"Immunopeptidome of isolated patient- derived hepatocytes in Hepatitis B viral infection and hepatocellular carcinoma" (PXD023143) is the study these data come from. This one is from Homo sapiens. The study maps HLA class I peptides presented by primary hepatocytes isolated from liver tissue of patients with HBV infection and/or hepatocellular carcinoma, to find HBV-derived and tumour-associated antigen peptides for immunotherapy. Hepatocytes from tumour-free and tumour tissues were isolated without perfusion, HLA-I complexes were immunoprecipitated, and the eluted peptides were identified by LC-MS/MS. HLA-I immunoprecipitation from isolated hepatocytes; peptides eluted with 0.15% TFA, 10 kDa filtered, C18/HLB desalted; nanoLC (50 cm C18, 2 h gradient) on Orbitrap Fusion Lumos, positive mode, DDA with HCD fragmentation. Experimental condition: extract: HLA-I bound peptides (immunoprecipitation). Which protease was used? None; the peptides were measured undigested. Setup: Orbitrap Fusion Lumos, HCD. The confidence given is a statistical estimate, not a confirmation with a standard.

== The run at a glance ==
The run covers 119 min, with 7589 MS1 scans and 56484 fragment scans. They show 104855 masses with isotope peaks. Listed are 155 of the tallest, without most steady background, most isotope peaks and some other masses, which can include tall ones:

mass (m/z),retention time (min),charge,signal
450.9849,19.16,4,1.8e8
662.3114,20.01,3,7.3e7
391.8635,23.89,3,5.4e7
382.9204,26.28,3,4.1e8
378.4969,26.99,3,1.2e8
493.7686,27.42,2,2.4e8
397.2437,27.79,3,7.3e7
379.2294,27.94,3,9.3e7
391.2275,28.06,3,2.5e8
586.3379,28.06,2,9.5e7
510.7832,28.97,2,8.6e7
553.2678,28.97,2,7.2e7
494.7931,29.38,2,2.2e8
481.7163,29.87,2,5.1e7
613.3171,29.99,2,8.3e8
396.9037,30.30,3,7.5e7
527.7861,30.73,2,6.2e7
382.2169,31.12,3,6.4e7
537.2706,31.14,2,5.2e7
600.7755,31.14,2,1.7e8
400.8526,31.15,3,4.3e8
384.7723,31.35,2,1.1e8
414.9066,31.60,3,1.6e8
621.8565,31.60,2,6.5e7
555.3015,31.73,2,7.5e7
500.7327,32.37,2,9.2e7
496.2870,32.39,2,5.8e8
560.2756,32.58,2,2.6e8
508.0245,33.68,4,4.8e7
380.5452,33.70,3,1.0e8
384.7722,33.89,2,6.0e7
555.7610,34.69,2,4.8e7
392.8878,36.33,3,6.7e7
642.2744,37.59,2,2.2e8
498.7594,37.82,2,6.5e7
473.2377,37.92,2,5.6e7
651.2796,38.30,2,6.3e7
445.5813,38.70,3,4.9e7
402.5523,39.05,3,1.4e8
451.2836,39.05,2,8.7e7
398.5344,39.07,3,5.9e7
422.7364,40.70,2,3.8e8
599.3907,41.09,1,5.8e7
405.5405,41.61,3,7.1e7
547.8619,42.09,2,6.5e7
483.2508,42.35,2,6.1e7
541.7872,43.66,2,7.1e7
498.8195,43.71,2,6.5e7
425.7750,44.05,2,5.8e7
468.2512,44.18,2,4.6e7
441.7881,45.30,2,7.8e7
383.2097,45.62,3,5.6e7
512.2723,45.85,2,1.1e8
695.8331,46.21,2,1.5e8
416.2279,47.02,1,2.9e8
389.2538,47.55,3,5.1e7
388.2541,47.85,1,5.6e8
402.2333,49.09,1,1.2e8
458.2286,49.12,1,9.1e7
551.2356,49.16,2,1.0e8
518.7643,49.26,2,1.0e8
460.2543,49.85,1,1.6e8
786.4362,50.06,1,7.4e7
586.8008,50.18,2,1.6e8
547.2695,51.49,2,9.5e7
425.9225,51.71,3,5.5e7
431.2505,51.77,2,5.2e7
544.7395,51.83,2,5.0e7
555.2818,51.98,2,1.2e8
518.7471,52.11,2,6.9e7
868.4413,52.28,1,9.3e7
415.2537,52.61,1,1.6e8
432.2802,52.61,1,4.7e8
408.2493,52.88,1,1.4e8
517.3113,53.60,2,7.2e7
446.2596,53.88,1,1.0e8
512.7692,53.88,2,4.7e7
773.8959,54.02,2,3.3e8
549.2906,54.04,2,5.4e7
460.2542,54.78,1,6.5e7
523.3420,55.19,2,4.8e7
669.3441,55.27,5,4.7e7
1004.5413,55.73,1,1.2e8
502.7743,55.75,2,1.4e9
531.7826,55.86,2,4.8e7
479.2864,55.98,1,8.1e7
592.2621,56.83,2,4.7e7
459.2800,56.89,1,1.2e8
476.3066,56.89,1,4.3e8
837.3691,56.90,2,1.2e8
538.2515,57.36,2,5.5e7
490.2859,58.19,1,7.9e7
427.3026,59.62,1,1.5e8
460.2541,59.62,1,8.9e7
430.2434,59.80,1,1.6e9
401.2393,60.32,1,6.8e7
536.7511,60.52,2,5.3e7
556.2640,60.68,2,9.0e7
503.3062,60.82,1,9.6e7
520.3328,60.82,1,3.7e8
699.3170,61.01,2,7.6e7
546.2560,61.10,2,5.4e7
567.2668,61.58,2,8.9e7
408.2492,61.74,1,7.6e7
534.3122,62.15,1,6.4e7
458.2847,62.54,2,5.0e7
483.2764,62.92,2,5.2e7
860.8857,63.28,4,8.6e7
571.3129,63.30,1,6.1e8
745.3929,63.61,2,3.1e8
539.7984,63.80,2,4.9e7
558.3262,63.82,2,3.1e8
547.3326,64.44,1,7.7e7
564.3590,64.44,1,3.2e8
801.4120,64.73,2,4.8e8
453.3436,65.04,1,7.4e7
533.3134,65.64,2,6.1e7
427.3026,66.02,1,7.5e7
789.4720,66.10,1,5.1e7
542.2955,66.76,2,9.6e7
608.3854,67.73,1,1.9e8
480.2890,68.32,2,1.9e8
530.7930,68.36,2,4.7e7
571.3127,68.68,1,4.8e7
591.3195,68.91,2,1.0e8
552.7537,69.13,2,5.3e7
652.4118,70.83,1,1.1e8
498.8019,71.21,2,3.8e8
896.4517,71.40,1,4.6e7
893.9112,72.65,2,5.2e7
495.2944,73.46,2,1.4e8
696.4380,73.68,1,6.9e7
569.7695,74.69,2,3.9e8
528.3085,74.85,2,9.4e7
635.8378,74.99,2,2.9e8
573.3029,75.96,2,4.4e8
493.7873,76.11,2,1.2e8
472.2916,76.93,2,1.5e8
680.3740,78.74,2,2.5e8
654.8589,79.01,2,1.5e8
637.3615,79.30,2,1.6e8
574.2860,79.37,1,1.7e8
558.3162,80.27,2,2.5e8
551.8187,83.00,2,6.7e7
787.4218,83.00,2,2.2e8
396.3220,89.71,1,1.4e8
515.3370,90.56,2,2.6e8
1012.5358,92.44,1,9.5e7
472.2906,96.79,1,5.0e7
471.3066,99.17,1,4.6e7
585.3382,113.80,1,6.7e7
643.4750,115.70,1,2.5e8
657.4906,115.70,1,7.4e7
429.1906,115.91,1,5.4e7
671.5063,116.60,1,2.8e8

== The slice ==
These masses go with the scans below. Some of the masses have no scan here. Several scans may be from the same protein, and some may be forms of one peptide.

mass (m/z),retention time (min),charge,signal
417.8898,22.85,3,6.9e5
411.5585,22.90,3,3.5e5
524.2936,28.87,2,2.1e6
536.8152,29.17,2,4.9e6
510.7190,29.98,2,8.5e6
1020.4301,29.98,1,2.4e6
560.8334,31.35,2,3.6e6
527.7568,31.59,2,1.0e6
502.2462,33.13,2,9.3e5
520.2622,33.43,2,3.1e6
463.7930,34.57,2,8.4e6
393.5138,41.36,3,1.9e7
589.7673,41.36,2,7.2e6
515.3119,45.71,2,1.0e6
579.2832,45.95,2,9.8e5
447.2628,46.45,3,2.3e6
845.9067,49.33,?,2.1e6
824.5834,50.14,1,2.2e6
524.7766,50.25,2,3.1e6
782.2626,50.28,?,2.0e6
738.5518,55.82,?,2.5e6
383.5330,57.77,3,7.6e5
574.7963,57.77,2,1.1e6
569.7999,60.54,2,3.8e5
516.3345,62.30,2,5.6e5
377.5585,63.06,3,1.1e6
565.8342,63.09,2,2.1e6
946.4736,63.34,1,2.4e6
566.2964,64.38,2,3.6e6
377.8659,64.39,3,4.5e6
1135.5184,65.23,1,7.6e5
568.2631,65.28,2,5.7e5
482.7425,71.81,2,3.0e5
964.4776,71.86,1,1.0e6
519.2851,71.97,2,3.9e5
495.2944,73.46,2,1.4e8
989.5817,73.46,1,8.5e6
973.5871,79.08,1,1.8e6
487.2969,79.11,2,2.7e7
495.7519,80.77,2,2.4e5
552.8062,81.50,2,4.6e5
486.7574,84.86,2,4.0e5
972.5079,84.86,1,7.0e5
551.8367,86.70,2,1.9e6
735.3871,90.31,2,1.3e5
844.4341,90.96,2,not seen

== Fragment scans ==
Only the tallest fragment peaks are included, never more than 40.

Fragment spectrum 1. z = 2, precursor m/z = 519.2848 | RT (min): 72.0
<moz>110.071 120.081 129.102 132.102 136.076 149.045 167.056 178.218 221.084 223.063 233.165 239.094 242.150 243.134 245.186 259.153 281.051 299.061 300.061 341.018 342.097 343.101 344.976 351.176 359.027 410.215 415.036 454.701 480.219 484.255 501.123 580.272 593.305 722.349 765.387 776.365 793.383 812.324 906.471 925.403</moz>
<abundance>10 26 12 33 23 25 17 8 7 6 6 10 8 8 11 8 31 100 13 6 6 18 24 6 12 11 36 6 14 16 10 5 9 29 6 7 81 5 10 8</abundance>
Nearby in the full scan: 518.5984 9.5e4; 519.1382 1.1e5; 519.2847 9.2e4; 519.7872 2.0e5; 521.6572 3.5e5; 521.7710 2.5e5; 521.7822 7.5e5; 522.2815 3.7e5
Candidates: {"NVHELEALL": 0.99}
Source protein: Transport and Golgi organization protein 1 homolog (MIA3, Q5JRA6)
Identified fragments:
immonium H	110.071
y1+	132.102
y2+	245.186
b3+	351.176
b4+	480.219
b5+	593.305
b6+	722.349
a7+	765.387
b7-NH3+	776.365
b7+	793.383
b8+	906.471

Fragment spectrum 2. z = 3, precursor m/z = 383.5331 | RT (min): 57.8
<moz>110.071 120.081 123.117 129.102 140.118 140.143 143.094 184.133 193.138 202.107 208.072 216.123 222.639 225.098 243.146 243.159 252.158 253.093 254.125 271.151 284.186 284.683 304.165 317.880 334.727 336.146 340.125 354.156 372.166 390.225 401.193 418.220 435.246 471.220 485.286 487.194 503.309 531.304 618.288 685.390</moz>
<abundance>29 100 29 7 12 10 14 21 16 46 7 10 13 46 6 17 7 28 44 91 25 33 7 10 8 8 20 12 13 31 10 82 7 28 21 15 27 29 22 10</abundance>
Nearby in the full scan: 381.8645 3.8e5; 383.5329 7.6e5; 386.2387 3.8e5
Candidates: {"NRFIFSHDL": 0.99}
Source protein: ADP-dependent glucokinase (ADPGK, Q9BRR6)
Identified fragments:
immonium H	110.071
immonium F	120.081
internal-SH	225.098
a2+	243.159
internal-HD	253.093
b2-NH3+	254.125
b2+	271.151
internal-SHD	340.125
internal-FSH-H2O	354.156
internal-FSH	372.166
a3+	390.225
b3-NH3+	401.193
b3+	418.220
y4+	471.220
internal-FSHD	487.194
a4+	503.309
b4+	531.304
y5+	618.288

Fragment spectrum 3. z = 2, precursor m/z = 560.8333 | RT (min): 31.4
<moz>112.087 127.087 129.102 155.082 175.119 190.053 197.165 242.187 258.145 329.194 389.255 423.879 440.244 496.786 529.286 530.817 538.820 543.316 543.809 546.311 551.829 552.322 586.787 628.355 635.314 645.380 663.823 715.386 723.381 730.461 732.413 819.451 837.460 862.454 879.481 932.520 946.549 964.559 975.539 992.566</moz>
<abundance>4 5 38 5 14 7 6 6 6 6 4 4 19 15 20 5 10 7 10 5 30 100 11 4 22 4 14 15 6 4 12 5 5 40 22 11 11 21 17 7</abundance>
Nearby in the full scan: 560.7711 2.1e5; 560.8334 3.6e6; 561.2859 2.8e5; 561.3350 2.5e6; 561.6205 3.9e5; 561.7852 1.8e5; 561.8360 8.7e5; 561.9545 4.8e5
Candidates: {"KLFSVTRNR": 0.99}
Source protein: Nuclear pore complex protein Nup160 (NUP160, Q12769)
Identified fragments:
immonium R-NH3	112.087
y1+	175.119
b2+	242.187
b3+	389.255
y7++	440.244
y8++	496.786
y4-NH3+	529.286
y4+	546.311
precursor-H2O++	551.829
precursor-NH3++	552.322
y5-NH3+	628.355
y5+	645.380
y6-NH3+	715.386
y6+	732.413
y7-NH3+	862.454
y7+	879.481
b8+	946.549
y8-NH3+	975.539
y8+	992.566

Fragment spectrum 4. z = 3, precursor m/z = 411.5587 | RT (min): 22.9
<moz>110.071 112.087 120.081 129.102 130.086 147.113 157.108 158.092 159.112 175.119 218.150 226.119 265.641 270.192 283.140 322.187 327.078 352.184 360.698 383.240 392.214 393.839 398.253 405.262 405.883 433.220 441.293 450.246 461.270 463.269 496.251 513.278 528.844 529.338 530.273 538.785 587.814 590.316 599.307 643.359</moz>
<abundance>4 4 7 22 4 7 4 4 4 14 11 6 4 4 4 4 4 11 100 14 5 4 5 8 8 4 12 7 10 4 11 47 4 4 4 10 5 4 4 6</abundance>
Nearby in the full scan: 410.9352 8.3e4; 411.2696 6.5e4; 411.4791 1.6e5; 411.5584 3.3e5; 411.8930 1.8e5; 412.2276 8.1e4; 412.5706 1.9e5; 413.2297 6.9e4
Candidates: {"RLQDNRQFR": 0.99}
Source protein: RNA guanine-N7 methyltransferase activating subunit (RAMAC, Q9BTL3) (or a close relative)
Identified fragments:
immonium R-NH3	112.087
immonium F	120.081
y1-H2O+	157.108
y1-NH3+	158.092
y1+	175.119
b2+	270.192
y2+	322.187
y5-NH3++	352.184
y5++	360.698
b6++	392.214
b3+	398.253
precursor-NH3+++	405.883
y3-NH3+	433.220
y3+	450.246
b4-NH3+	496.251
b4+	513.278
y8-NH3++	530.273
y8++	538.785

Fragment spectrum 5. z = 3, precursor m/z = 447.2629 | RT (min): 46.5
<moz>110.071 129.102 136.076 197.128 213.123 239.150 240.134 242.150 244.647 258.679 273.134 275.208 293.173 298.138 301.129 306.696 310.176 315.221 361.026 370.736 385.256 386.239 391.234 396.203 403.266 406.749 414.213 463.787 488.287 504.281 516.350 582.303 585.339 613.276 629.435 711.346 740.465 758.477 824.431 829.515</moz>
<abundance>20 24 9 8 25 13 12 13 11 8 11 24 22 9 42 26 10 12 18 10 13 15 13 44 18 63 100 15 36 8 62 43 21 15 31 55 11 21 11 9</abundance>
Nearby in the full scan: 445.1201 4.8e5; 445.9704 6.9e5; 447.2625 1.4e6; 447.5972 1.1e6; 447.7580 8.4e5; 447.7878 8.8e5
Candidates: {"HYLPAEILQKK": 0.99}
Source protein: Poly(A) polymerase gamma (PAPOLG, Q9BWT3)
Identified fragments:
immonium H	110.071
y1-H2O+	129.102
immonium Y	136.076
internal-LQ	242.150
y4++	258.679
a2+	273.134
y2+	275.208
internal-PAE	298.138
b2+	301.129
y5++	315.221
y6-H2O++	370.736
y3-H2O+	385.256
y3-NH3+	386.239
b3-H2O+	396.203
y3+	403.266
y7-NH3++	406.749
b3+	414.213
y8++	463.787
y4+	516.350
b5+	582.303
y5+	629.435
b6+	711.346
y6-H2O+	740.465
y6+	758.477
b7+	824.431
y7+	829.515

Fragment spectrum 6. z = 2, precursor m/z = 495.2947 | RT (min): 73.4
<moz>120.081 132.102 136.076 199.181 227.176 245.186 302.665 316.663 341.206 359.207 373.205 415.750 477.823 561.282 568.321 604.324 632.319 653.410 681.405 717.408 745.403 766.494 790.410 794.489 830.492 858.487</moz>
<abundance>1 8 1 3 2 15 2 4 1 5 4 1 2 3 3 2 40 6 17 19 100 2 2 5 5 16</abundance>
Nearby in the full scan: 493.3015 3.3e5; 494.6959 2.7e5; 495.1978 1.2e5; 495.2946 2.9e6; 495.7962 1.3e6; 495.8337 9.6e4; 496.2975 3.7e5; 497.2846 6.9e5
Candidates: {"M[Oxidation]RSLGALLL": 0.98}
Source protein: Protein AMBP (AMBP, P02760)
Identified fragments:
y1+	132.102
y2-H2O+	227.176
y2+	245.186
b6++	316.663
b7++	373.205
b5+	561.282
b6-CH4SO+	568.321
a6+	604.324
b6+	632.319
b7-CH4SO+	681.405
a7+	717.408
b7+	745.403
b8-CH4SO+	794.489
a8+	830.492
b8+	858.487

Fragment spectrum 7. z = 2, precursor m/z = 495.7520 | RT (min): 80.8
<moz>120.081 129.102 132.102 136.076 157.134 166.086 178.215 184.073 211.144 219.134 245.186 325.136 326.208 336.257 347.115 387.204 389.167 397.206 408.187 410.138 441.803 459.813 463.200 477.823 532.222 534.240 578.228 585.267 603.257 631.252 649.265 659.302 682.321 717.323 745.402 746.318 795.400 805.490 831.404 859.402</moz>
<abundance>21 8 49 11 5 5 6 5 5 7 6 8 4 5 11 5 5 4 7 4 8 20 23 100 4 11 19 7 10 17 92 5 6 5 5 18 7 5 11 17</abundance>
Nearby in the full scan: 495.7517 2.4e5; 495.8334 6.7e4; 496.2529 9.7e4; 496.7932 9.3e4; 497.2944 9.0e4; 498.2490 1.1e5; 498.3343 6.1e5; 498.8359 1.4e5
Candidates: {"APAFM[Oxidation]DPLL": 0.98}
Source protein: 4-hydroxyphenylpyruvate dioxygenase (HPD, P32754)
Identified fragments:
immonium F	120.081
y1+	132.102
internal-PL	211.144
y2+	245.186
b4+	387.204
internal-FM[Oxidation]D	410.138
internal-PAFM[Oxidation]	463.200
b5+	534.240
internal-PAFM[Oxidation]D	578.228
b6-CH4SO+	585.267
b6-H2O+	631.252
b6+	649.265
b7-CH4SO+	682.321
b7+	746.318
b8-CH4SO+	795.400
a8+	831.404
b8+	859.402

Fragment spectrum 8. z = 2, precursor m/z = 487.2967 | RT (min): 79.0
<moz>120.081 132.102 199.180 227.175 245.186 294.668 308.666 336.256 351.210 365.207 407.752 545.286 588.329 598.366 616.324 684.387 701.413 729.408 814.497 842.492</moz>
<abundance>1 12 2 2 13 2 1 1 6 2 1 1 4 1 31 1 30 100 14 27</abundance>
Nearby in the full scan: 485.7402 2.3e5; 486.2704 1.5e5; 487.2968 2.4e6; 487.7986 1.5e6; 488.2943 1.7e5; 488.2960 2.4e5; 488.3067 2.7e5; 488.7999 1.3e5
Compared with scan 6, the neutral mass is about 16.00 Da lighter. Shared peaks include scan 6's y1+ and y2+. Shifted by that mass, divided by the ion's charge: that scan's b5+ to 545.286, b6+ to 616.324, b6++ to 308.666, b7+ to 729.408, b7++ to 365.207.
Candidates: {"MRSLGALLL": 0.90, "M[Oxidation]QRLALIL": 0.05}
More than one sequence is compatible with the scan.
Source protein: Protein AMBP (AMBP, P02760)
Identified fragments (first sequence):
y1+	132.102
y2-H2O+	227.175
y2+	245.186
b6++	308.666
b7++	365.207
b5+	545.286
a6+	588.329
b6+	616.324
a7+	701.413
b7+	729.408
a8+	814.497
b8+	842.492

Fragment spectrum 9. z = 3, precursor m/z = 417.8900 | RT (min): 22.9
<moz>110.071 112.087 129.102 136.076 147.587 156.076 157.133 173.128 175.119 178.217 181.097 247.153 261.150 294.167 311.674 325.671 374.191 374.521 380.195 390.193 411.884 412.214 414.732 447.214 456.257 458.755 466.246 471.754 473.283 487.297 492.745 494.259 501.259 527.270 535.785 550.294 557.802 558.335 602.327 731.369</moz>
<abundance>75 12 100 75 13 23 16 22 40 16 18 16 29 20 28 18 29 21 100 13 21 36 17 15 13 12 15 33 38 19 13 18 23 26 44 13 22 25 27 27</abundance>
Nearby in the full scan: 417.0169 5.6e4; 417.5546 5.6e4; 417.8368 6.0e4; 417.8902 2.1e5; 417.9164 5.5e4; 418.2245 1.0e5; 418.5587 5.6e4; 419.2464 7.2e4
Candidates: {"HRVQEENARL": 0.99}
Source protein: Transport and Golgi organization protein 1 homolog (MIA3, Q5JRA6)
Identified fragments:
immonium H	110.071
immonium R-NH3	112.087
b2++	147.587
b4++	261.150
b2+	294.167
b5++	325.671
b6++	390.193
precursor-H2O+++	411.884
precursor-NH3+++	412.214
b7++	447.214
y4-NH3+	456.257
y4+	473.283
y9++	557.802
y5+	602.327
y6+	731.369

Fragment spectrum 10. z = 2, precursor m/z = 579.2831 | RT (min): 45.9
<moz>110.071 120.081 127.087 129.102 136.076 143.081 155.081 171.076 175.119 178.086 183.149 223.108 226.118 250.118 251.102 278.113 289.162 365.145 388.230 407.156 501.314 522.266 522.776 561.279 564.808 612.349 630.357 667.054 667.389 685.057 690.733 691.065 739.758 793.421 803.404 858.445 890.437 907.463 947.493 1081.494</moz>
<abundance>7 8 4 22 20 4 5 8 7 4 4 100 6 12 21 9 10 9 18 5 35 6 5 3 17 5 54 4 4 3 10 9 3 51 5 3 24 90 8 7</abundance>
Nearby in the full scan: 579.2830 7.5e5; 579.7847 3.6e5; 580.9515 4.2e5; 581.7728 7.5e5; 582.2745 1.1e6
Candidates: {"SYNYEIVNR": 0.99}
Source protein: Cytoplasmic dynein 1 heavy chain 1 (DYNC1H1, Q14204)
Identified fragments:
immonium Y	136.076
y1+	175.119
a2+	223.108
internal-YN-CO	250.118
b2+	251.102
internal-YN	278.113
y2+	289.162
b3+	365.145
y3+	388.230
internal-NYE	407.156
y4+	501.314
y5-H2O+	612.349
y5+	630.357
y6+	793.421
y7-NH3+	890.437
y7+	907.463

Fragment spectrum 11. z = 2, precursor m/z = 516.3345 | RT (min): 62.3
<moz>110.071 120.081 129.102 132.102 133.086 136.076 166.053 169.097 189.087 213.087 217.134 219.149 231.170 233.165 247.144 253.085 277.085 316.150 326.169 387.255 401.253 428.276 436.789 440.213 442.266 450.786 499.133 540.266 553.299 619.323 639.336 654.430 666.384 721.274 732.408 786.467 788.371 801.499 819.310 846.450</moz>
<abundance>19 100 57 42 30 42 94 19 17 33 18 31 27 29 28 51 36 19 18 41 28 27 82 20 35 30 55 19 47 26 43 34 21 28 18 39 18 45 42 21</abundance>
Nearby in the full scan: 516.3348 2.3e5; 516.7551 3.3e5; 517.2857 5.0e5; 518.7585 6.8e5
Candidates: {"KQGKIVFVL": 0.90}
Source protein: 4-hydroxyphenylpyruvate dioxygenase (HPD, P32754)
Identified fragments:
immonium F	120.081
y1+	132.102
y2+	231.170
b7++	401.253
b8++	450.786
b6+	654.430
b7+	801.499

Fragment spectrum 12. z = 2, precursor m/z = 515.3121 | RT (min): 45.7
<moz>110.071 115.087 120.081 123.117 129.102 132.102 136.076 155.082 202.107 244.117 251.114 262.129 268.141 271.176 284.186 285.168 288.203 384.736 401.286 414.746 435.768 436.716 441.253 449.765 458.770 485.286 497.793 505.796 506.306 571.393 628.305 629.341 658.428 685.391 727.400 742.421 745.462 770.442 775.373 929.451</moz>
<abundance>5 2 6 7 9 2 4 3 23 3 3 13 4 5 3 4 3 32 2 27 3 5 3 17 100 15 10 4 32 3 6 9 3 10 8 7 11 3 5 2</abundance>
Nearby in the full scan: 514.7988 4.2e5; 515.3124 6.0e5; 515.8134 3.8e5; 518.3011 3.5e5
Candidates: {"QRSSGIIRL": 0.99}
Source protein: Tight junction protein 1 (TJP1, Q07157)
Identified fragments:
y1+	132.102
b2-NH3+	268.141
y2-NH3+	271.176
b2+	285.168
y2+	288.203
y3+	401.286
b8-NH3++	441.253
b8++	449.765
precursor-H2O++	506.306
y5+	571.393
b6+	629.341
y6+	658.428
b7+	742.421
y7+	745.462

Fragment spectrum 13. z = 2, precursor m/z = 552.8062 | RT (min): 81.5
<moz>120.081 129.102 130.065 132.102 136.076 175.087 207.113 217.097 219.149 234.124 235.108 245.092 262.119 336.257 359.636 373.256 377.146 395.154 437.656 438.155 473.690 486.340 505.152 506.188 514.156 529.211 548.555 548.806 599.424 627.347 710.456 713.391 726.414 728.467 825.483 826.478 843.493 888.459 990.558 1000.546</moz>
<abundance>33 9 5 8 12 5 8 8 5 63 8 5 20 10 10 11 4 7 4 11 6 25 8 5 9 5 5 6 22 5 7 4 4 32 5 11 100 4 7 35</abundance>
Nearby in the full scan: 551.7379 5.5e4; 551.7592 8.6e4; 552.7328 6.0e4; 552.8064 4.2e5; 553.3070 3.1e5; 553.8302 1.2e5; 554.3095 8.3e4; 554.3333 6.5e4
Candidates: {"NFDEILRVV": 0.99}
Source protein: Peroxiredoxin-6 (PRDX6, P30041)
Identified fragments:
immonium F	120.081
a2+	234.124
b2-NH3+	245.092
b2+	262.119
y3+	373.256
b3+	377.146
y4+	486.340
b4+	506.188
y5+	599.424
y6-H2O+	710.456
y6+	728.467
y7-H2O+	825.483
y7+	843.493
b7+	888.459
y8+	990.558

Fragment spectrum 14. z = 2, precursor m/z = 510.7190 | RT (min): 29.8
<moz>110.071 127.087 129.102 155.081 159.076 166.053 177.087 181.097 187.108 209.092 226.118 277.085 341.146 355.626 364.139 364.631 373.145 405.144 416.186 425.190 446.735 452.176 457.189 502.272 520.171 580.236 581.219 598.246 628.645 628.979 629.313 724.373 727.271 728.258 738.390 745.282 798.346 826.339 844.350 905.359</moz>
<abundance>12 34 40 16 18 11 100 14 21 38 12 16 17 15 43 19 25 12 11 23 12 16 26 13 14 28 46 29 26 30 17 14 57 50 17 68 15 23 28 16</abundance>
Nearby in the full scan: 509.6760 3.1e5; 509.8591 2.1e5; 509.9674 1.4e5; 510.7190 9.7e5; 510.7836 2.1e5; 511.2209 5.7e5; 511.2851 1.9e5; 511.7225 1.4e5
Candidates: {"QPDQEM[Oxidation]VSA": 0.99}
Source protein: 4-hydroxyphenylpyruvate dioxygenase (HPD, P32754)
Identified fragments:
y2-H2O+	159.076
y2+	177.087
internal-VS	187.108
b2-NH3+	209.092
b2+	226.118
internal-EM[Oxidation]	277.085
b3+	341.146
internal-QEM[Oxidation]	405.144
b4-NH3+	452.176
internal-DQEM[Oxidation]	520.171
b5-H2O+	580.236
b5-NH3+	581.219
b5+	598.246
b6-H2O+	727.271
b6-NH3+	728.258
b6+	745.282
b7-H2O+	826.339
b7+	844.350

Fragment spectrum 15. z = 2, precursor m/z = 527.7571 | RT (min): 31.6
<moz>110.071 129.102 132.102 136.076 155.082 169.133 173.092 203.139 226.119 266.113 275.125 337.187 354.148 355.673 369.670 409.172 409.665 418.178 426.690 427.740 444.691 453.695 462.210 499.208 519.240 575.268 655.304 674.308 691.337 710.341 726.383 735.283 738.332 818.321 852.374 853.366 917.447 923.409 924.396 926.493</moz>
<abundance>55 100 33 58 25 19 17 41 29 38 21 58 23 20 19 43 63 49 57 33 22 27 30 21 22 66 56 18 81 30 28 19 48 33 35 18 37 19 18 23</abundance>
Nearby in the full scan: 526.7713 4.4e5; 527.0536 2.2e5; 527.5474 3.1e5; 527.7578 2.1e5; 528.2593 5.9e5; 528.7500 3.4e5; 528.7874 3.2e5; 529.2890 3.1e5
Candidates: {"HHQTAYNAL": 0.99}
Source protein: Serine/threonine-protein kinase ATR (ATR, Q13535)
Identified fragments:
immonium H	110.071
y1+	132.102
immonium Y	136.076
internal-TA-H2O	155.082
internal-TA	173.092
y2+	203.139
b2+	275.125
b6++	369.670
b7-NH3++	418.178
b7++	426.690
b8-NH3++	453.695
b8++	462.210
precursor-NH3++	519.240
b5+	575.268
a6+	710.341
b6+	738.332
b7+	852.374
y8+	917.447
b8+	923.409

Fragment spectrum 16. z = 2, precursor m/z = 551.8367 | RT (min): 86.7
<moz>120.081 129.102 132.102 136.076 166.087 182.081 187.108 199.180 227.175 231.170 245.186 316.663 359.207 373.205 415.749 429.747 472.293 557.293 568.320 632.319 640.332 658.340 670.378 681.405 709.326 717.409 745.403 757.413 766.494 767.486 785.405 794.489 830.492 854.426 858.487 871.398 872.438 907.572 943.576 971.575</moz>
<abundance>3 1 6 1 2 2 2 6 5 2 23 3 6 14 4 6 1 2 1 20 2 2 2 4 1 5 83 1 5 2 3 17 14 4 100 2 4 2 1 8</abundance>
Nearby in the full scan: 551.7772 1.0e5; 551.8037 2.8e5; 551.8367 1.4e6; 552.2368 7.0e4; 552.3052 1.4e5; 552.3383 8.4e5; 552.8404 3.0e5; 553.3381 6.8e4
Relative to scan 6, this peptide measures about 113.08 Da heavier. Recurring here: that scan's b6+, b6++, b7+, b7++, b8+, y1+ and y2+.
Candidates: {"M[Oxidation]RSLGALLLL": 0.90}
Source protein: Protein AMBP (AMBP, P02760)
Identified fragments:
y1+	132.102
y2-H2O+	227.175
y2+	245.186
b6++	316.663
b7++	373.205
b8++	429.747
b6-CH4SO+	568.320
b6+	632.319
b7-CH4SO+	681.405
a7+	717.409
b7+	745.403
b8-CH4SO+	794.489
a8+	830.492
b8+	858.487
b9-CH4SO+	907.572
a9+	943.576
b9+	971.575

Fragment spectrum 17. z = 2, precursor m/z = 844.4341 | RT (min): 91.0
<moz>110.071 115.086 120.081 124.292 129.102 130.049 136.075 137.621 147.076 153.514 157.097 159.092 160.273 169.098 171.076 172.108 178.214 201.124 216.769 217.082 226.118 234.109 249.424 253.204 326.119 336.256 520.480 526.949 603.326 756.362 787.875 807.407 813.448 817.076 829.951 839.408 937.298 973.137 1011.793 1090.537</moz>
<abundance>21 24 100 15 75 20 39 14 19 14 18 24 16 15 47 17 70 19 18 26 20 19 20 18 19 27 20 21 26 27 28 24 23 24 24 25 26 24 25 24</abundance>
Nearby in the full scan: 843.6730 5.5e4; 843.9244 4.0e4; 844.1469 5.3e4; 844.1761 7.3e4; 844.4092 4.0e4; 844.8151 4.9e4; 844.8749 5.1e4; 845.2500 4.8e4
Candidates: unknown

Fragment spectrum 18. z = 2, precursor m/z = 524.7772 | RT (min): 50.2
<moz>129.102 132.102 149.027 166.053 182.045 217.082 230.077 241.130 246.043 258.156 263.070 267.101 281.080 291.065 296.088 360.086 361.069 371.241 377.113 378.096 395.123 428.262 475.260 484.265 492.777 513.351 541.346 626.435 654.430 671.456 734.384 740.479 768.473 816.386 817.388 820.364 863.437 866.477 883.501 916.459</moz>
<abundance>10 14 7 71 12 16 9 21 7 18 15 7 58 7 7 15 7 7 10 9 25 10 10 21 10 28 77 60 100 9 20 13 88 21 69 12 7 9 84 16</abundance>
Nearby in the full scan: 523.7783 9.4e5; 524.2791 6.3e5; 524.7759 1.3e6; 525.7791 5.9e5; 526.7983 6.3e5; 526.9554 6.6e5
Candidates: {"TRIGLINDM[Oxidation]": 0.99}
Source protein: Eukaryotic translation initiation factor 3 subunit A (EIF3A, Q14152)
Identified fragments:
y1+	166.053
y2-CH4SO+	217.082
internal-ND	230.077
b2-NH3+	241.130
b2+	258.156
y2-H2O+	263.070
y2+	281.080
b3+	371.241
y3-H2O+	377.113
y3-NH3+	378.096
y3+	395.123
b4+	428.262
precursor-CH4SO++	492.777
a5+	513.351
b5+	541.346
a6+	626.435
b6+	654.430
a7+	740.479
b7+	768.473
b8-NH3+	866.477
b8+	883.501

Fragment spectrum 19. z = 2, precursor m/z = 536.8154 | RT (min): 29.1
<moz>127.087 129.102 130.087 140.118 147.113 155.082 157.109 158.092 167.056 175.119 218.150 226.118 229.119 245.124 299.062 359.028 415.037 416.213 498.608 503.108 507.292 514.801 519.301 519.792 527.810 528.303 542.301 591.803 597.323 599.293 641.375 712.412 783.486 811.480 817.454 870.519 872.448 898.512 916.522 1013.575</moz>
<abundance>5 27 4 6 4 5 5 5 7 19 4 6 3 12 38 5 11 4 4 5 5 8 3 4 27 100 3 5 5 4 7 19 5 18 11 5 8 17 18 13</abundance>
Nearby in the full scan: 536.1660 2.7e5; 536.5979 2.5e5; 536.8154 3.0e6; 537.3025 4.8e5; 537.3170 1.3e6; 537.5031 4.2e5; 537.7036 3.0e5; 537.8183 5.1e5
Candidates: {"RVNGTLAVSR": 0.99}
Source protein: Protein phosphatase 1F (PPM1F, P49593)
Identified fragments:
y1-H2O+	157.109
y1-NH3+	158.092
y1+	175.119
y2-NH3+	245.124
precursor-H2O++	527.810
precursor-NH3++	528.303
b6+	641.375
b7+	712.412
a8+	783.486
b8+	811.480
y8+	817.454
a9+	870.519
b9+	898.512
y9+	916.522

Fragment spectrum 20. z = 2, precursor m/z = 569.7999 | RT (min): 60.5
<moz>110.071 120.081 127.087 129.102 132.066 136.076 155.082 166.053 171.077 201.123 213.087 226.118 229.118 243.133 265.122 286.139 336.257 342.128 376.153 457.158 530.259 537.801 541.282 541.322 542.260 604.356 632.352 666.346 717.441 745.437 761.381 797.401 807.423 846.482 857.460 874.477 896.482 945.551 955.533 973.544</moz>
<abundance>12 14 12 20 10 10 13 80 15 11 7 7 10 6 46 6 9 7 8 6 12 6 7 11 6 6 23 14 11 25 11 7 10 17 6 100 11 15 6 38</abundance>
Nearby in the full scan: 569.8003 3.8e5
Candidates: {"QRTFVLEVM[Oxidation]": 0.90}
Source protein: ATP-dependent 6-phosphofructokinase, liver type (PFKL, P17858) (or a close relative)
Identified fragments:
immonium F	120.081
y1+	166.053
y2-CH4SO+	201.123
internal-EV	229.118
internal-LE	243.133
y2+	265.122
y3-H2O+	376.153
precursor-CH4SO++	537.801
a5+	604.356
b5+	632.352
a6+	717.441
b6+	745.437
a7+	846.482
b7+	874.477
a8+	945.551
b8-H2O+	955.533
b8+	973.544

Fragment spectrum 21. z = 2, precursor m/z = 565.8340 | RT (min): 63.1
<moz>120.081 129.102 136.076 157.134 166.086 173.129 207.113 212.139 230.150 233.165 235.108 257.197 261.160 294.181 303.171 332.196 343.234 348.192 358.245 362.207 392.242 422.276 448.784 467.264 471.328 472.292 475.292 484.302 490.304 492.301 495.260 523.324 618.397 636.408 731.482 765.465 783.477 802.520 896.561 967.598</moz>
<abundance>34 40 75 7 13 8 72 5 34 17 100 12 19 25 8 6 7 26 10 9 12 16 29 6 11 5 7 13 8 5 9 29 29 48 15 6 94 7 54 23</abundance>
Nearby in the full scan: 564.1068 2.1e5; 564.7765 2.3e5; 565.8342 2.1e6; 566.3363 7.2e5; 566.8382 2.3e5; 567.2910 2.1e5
Candidates: {"YAIFLTKKF": 0.99}
Source protein: Protein AMBP (AMBP, P02760)
Identified fragments:
immonium F	120.081
immonium Y	136.076
y1+	166.086
a2+	207.113
internal-TK-H2O	212.139
internal-TK	230.150
internal-IF-CO	233.165
b2+	235.108
internal-KK	257.197
internal-IF	261.160
y2+	294.181
internal-AIF	332.196
internal-LTK	343.234
b3+	348.192
internal-TKK	358.245
internal-FLT	362.207
y6++	392.242
y3+	422.276
y7++	448.784
a4+	467.264
internal-LTKK	471.328
y8-H2O++	475.292
y8++	484.302
internal-FLTK	490.304
b4+	495.260
y4+	523.324
y5-H2O+	618.397
y5+	636.408
y6-H2O+	765.465
y6+	783.477
y7+	896.561
y8+	967.598

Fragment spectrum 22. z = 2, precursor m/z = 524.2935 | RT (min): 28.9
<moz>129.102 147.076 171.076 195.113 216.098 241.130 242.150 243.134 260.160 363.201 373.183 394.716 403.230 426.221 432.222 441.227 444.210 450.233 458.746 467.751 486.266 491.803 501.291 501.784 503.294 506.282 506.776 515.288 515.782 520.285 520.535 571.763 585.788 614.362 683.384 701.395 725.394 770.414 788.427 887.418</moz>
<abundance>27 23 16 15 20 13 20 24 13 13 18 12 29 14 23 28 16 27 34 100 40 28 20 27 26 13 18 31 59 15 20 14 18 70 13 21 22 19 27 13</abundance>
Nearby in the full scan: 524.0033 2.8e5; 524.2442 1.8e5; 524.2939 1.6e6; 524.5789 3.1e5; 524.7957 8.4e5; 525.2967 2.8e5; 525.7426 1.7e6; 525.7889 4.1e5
Candidates: {"TRDLKSSQL": 0.99}
Source protein: Class E basic helix-loop-helix protein 40 (BHLHE40, O14503)
Identified fragments:
internal-SQ	216.098
b2-NH3+	241.130
y2-H2O+	242.150
y2-NH3+	243.134
y2+	260.160
b3+	373.183
b7++	394.716
b8-NH3++	450.233
b8++	458.746
b4+	486.266
precursor-H2O++	515.288
precursor-NH3++	515.782
b5+	614.362
b6-H2O+	683.384
b6+	701.395
b7-H2O+	770.414
b7+	788.427

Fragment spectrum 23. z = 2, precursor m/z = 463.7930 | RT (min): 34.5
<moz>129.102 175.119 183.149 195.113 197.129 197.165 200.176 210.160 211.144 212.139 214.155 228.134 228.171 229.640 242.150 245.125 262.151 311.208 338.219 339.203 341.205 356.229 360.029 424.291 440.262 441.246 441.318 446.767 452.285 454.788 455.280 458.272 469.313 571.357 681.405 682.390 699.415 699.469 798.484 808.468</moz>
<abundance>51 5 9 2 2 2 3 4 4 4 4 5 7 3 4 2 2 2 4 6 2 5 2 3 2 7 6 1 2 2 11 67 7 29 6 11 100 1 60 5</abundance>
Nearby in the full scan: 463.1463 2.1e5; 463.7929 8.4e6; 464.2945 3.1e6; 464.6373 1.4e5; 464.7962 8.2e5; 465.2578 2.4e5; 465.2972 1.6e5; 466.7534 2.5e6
Candidates: {"KVQIPVSR": 0.99}
Source protein: Tight junction protein 1 (TJP1, Q07157)
Identified fragments:
y1+	175.119
internal-PV	197.129
a2+	200.176
b2-H2O+	210.160
b2-NH3+	211.144
internal-QI-CO	214.155
internal-VQ	228.134
b2+	228.171
y4++	229.640
internal-QI	242.150
y2-NH3+	245.125
y2+	262.151
b3-H2O+	338.219
b3-NH3+	339.203
y6-H2O++	341.205
b3+	356.229
y4-H2O+	440.262
y4-NH3+	441.246
a4+	441.318
b4-NH3+	452.285
precursor-H2O++	454.788
precursor-NH3++	455.280
y4+	458.272
b4+	469.313
y5+	571.357
y6-H2O+	681.405
y6-NH3+	682.390
y6+	699.415
y7+	798.484

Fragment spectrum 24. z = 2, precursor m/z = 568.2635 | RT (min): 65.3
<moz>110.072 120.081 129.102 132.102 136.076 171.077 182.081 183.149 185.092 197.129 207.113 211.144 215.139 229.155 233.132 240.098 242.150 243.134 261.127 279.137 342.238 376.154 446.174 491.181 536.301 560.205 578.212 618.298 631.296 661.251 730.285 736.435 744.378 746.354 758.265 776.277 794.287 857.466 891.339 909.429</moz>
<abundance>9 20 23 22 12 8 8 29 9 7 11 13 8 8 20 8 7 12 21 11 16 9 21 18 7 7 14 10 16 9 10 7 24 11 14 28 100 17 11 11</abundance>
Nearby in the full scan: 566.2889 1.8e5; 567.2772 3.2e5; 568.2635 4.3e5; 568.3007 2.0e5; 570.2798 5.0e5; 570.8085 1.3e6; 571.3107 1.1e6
Candidates: {"M[Oxidation]IDDSTDPIL": 0.99}
Source protein: Glycogen [starch] synthase, liver (GYS2, P54840)
Identified fragments:
y1+	132.102
internal-PI-CO	183.149
b2-CH4SO+	197.129
internal-PI	211.144
a2+	233.132
b2+	261.127
y3+	342.238
b3+	376.154
b4+	491.181
b5-H2O+	560.205
b5+	578.212
b6-H2O+	661.251
b7-CH4SO+	730.285
b7-H2O+	776.277
b7+	794.287
b8+	891.339

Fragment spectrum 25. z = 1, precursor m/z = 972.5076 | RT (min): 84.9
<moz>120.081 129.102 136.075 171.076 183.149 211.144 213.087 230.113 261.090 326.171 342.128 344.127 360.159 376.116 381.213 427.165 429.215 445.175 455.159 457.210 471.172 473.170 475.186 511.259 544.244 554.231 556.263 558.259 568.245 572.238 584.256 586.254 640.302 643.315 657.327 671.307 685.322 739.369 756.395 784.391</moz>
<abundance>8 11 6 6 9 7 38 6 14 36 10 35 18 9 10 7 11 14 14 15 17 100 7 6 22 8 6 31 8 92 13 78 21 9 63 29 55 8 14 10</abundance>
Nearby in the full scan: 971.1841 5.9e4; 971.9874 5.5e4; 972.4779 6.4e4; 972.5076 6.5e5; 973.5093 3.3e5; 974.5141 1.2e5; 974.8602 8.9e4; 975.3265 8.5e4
Candidates: {"LPDMEVVGL": 0.99}
Source protein: Cytoplasmic dynein 1 heavy chain 1 (DYNC1H1, Q14204)
Identified fragments:
a2+	183.149
b2+	211.144
b3+	326.171
internal-PDM	344.127
internal-MEV	360.159
internal-DME	376.116
a4+	429.215
b4+	457.210
internal-PDME	473.170
internal-DMEV	475.186
a5+	558.259
b5-H2O+	568.245
internal-PDMEV	572.238
b5+	586.254
a6+	657.327
internal-PDMEVV	671.307
b6+	685.322
a7+	756.395
b7+	784.391

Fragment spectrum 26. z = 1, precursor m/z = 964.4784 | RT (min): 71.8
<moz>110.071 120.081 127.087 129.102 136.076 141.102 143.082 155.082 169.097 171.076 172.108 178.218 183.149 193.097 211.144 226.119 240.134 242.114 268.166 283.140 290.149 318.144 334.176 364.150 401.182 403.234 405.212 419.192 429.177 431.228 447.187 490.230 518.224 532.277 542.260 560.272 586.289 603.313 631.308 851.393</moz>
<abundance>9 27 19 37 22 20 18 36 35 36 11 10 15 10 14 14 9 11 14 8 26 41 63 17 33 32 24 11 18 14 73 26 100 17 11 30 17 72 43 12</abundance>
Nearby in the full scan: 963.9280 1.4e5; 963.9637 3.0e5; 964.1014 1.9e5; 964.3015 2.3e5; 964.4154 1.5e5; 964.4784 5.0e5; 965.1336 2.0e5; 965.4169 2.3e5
Candidates: {"LPGYEAPAF": 0.99}
Source protein: 4-hydroxyphenylpyruvate dioxygenase (HPD, P32754)
Identified fragments:
immonium F	120.081
immonium Y	136.076
a2+	183.149
b2+	211.144
internal-APA	240.134
b3+	268.166
internal-PGY	318.144
y3+	334.176
internal-YEA	364.150
a4+	403.234
y4+	405.212
b4+	431.228
internal-PGYE	447.187
internal-PGYEA	518.224
a5+	532.277
b5-H2O+	542.260
b5+	560.272
a6+	603.313
b6+	631.308
y8+	851.393

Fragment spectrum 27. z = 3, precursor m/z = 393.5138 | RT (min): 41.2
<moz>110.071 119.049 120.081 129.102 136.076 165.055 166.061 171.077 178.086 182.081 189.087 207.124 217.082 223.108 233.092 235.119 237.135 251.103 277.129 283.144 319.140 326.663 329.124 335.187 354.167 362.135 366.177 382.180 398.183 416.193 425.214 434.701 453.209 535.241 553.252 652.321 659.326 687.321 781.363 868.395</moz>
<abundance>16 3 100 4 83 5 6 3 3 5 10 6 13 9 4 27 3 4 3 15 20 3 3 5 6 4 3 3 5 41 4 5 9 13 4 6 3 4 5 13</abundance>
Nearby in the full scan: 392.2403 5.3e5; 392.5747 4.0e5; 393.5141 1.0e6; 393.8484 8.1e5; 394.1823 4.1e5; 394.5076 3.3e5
Candidates: {"FYSEVHPHY": 0.99}
Source protein: ADP-dependent glucokinase (ADPGK, Q9BRR6)
Identified fragments:
immonium H	110.071
immonium F	120.081
immonium Y	136.076
y1+	182.081
internal-SE-CO	189.087
internal-HP-CO	207.124
internal-SE	217.082
internal-YS-CO	223.108
internal-YS-H2O	233.092
internal-HP	235.119
internal-VH	237.135
internal-YS	251.103
y4++	277.129
a2+	283.144
y2+	319.140
y5++	326.663
internal-EVH	366.177
y3-H2O+	398.183
y3+	416.193
y7++	434.701
internal-SEVH	453.209
y4-H2O+	535.241
y4+	553.252
y5+	652.321
y6+	781.363
y7+	868.395

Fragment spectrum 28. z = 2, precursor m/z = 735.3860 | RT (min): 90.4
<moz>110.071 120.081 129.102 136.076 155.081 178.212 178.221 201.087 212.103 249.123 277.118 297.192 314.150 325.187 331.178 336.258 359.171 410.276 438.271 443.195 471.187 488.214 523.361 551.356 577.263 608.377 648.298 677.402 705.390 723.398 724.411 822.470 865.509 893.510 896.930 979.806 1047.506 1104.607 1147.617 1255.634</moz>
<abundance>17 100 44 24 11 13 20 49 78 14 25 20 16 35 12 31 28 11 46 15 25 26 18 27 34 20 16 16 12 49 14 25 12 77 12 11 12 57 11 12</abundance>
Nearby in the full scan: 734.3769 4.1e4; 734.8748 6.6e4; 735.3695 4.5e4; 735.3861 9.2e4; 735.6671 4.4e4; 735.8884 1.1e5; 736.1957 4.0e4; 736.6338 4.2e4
Candidates: {"PGGLLLGDVAPNFEA": 0.99}
Source protein: Peroxiredoxin-6 (PRDX6, P30041)
Identified fragments:
immonium F	120.081
b2+	155.081
y2-H2O+	201.087
b3+	212.103
internal-FE-CO	249.123
internal-FE	277.118
a4+	297.192
b4+	325.187
internal-PNF	359.171
a5+	410.276
b5+	438.271
internal-PNFE	488.214
a6+	523.361
b6+	551.356
y5+	577.263
b7+	608.377
y6+	648.298
b8-H2O+	705.390
b8+	723.398
b9+	822.470
a10+	865.509
b10+	893.510
b12+	1104.607

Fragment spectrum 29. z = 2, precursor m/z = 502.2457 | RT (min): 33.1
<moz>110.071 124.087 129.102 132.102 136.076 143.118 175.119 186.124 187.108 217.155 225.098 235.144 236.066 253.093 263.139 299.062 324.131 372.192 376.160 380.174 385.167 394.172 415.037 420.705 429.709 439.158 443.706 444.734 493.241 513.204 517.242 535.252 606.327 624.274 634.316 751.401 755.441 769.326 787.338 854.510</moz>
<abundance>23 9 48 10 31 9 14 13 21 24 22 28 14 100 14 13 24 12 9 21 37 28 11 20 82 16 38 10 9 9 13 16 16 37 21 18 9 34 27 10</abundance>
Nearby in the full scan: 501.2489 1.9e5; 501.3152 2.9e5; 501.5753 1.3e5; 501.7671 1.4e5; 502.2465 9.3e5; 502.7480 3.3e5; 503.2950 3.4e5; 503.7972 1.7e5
Candidates: {"DHADGKYVV": 0.99}
Source protein: Glycogen [starch] synthase, liver (GYS2, P54840)
Identified fragments:
immonium H	110.071
immonium Y	136.076
internal-GK	186.124
y2+	217.155
a2+	225.098
internal-YV-CO	235.144
b2+	253.093
internal-YV	263.139
b3+	324.131
b7-H2O++	385.167
b7++	394.172
b4+	439.158
b8++	443.706
y8++	444.734
precursor-H2O++	493.241
b6+	624.274
y7+	751.401
b7-H2O+	769.326
b7+	787.338

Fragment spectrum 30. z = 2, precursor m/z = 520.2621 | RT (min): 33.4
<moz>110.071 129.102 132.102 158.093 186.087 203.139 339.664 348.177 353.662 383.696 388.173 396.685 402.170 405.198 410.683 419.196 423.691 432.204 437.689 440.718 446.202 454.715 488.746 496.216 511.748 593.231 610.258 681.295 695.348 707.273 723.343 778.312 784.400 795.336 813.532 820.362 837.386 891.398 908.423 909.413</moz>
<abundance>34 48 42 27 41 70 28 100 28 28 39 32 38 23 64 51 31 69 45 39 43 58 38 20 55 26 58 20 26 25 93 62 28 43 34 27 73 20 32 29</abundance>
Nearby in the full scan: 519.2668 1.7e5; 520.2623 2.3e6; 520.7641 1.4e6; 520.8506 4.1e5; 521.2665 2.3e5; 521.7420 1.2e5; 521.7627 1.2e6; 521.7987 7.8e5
Candidates: {"HKDDNINAL": 0.98}
Source protein: Transport and Golgi organization protein 1 homolog (MIA3, Q5JRA6)
Identified fragments:
immonium H	110.071
y1+	132.102
internal-NA-CO	158.093
internal-NA	186.087
y2+	203.139
b6-NH3++	353.662
b7-NH3++	410.683
b7++	419.196
b8-NH3++	446.202
b8++	454.715
b4+	496.216
precursor-NH3++	511.748
b5-NH3+	593.231
b5+	610.258
a6+	695.348
b6+	723.343
b7-NH3+	820.362
b7+	837.386
b8-NH3+	891.398
b8+	908.423

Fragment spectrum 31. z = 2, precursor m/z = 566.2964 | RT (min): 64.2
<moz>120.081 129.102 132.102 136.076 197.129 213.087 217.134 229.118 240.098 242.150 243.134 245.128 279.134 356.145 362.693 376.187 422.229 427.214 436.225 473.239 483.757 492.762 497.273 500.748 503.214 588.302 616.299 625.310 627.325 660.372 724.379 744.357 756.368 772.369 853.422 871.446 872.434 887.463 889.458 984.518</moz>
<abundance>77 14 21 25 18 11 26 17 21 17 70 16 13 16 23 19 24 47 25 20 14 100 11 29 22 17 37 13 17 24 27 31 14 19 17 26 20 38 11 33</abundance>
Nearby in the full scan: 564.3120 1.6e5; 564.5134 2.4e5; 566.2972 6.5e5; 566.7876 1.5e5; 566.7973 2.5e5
Candidates: {"FPDKFHVEL": 0.99}
Source protein: Glycogen [starch] synthase, liver (GYS2, P54840)
Identified fragments:
immonium F	120.081
y1+	132.102
internal-PD	213.087
a2+	217.134
internal-VE	229.118
y2-H2O+	243.134
b2+	245.128
b7++	436.225
y8-H2O++	483.757
y8++	492.762
y4+	497.273
b8++	500.748
internal-PDKFH	625.310
internal-PDKFHV	724.379
b7+	871.446
y7+	887.463
y8+	984.518

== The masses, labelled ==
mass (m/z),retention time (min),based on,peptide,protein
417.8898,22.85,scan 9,HRVQEENARL,MIA3
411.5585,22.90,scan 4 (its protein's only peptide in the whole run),RLQDNRQFR,RAMAC (or a close relative) (rests on one peptide)
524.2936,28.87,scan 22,TRDLKSSQL,BHLHE40
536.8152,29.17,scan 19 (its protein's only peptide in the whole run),RVNGTLAVSR,PPM1F (rests on one peptide)
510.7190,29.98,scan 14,QPDQEM[Oxidation]VSA,HPD
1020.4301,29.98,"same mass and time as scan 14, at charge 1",QPDQEM[Oxidation]VSA,HPD
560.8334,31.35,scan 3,KLFSVTRNR,NUP160
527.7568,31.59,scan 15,HHQTAYNAL,ATR
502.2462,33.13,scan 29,DHADGKYVV,GYS2
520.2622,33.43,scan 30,HKDDNINAL,MIA3
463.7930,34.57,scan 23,KVQIPVSR,TJP1
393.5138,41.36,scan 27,FYSEVHPHY,ADPGK
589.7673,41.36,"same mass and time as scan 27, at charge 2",FYSEVHPHY,ADPGK
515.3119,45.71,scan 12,QRSSGIIRL,TJP1
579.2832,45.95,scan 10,SYNYEIVNR,DYNC1H1
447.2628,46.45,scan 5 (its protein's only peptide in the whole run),HYLPAEILQKK,PAPOLG (rests on one peptide)
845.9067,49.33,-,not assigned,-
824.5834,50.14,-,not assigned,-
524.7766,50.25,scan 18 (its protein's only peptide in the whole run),TRIGLINDM[Oxidation],EIF3A (rests on one peptide)
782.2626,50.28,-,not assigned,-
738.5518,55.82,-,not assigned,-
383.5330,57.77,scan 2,NRFIFSHDL,ADPGK
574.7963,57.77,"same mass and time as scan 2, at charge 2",NRFIFSHDL,ADPGK
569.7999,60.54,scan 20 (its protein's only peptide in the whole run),QRTFVLEVM[Oxidation],PFKL (or a close relative) (rests on one peptide)
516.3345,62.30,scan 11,KQGKIVFVL,HPD
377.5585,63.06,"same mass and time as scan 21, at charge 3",YAIFLTKKF,AMBP
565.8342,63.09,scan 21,YAIFLTKKF,AMBP
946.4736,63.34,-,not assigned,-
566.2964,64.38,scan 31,FPDKFHVEL,GYS2
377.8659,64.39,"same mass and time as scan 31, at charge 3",FPDKFHVEL,GYS2
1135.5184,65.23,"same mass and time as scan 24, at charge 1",M[Oxidation]IDDSTDPIL,GYS2
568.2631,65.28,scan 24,M[Oxidation]IDDSTDPIL,GYS2
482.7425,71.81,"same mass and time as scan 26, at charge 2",LPGYEAPAF,HPD
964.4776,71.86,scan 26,LPGYEAPAF,HPD
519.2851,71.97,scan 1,NVHELEALL,MIA3
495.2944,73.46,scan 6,M[Oxidation]RSLGALLL,AMBP
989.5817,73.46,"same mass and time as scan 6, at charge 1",M[Oxidation]RSLGALLL,AMBP
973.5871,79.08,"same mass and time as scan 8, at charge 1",MRSLGALLL,AMBP
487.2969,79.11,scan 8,MRSLGALLL,AMBP
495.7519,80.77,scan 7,APAFM[Oxidation]DPLL,HPD
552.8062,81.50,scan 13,NFDEILRVV,PRDX6
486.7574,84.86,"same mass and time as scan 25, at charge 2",LPDMEVVGL,DYNC1H1
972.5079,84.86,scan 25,LPDMEVVGL,DYNC1H1
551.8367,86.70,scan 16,M[Oxidation]RSLGALLLL,AMBP
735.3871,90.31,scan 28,PGGLLLGDVAPNFEA,PRDX6
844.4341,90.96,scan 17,not assigned,-

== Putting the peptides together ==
- Scans 1, 9 and 30: 3 peptides of Transport and Golgi organization protein 1 homolog (MIA3, Q5JRA6). These scans cover residues 944-952, 1347-1356 and 1397-1405 of its 1907 residues.
- Scans 2 and 27: 2 peptides of ADP-dependent glucokinase (ADPGK, Q9BRR6). These scans cover residues 227-235 and 489-497 of its 497 residues.
- Scans 6, 8, 16 and 21: 3 peptides of Protein AMBP (AMBP, P02760). These scans cover residues 1-10 and 130-138 of its 352 residues.
- Scans 7, 11, 14 and 26: 4 peptides of 4-hydroxyphenylpyruvate dioxygenase (HPD, P32754). These scans cover residues 63-71, 157-170 and 188-196 of its 393 residues.
- Scans 10 and 25: 2 peptides of Cytoplasmic dynein 1 heavy chain 1 (DYNC1H1, Q14204). These scans cover residues 2612-2620 and 3376-3384 of its 4646 residues.
- Scans 12 and 23: 2 peptides of Tight junction protein 1 (TJP1, Q07157). These scans cover residues 111-118 and 683-691 of its 1748 residues.
- Scans 13 and 28: 2 peptides of Peroxiredoxin-6 (PRDX6, P30041). These scans cover residues 2-16 and 156-164 of its 224 residues.
- Scans 24, 29 and 31: 3 peptides of Glycogen [starch] synthase, liver (GYS2, P54840). These scans cover residues 168-176, 448-457 and 617-625 of its 703 residues.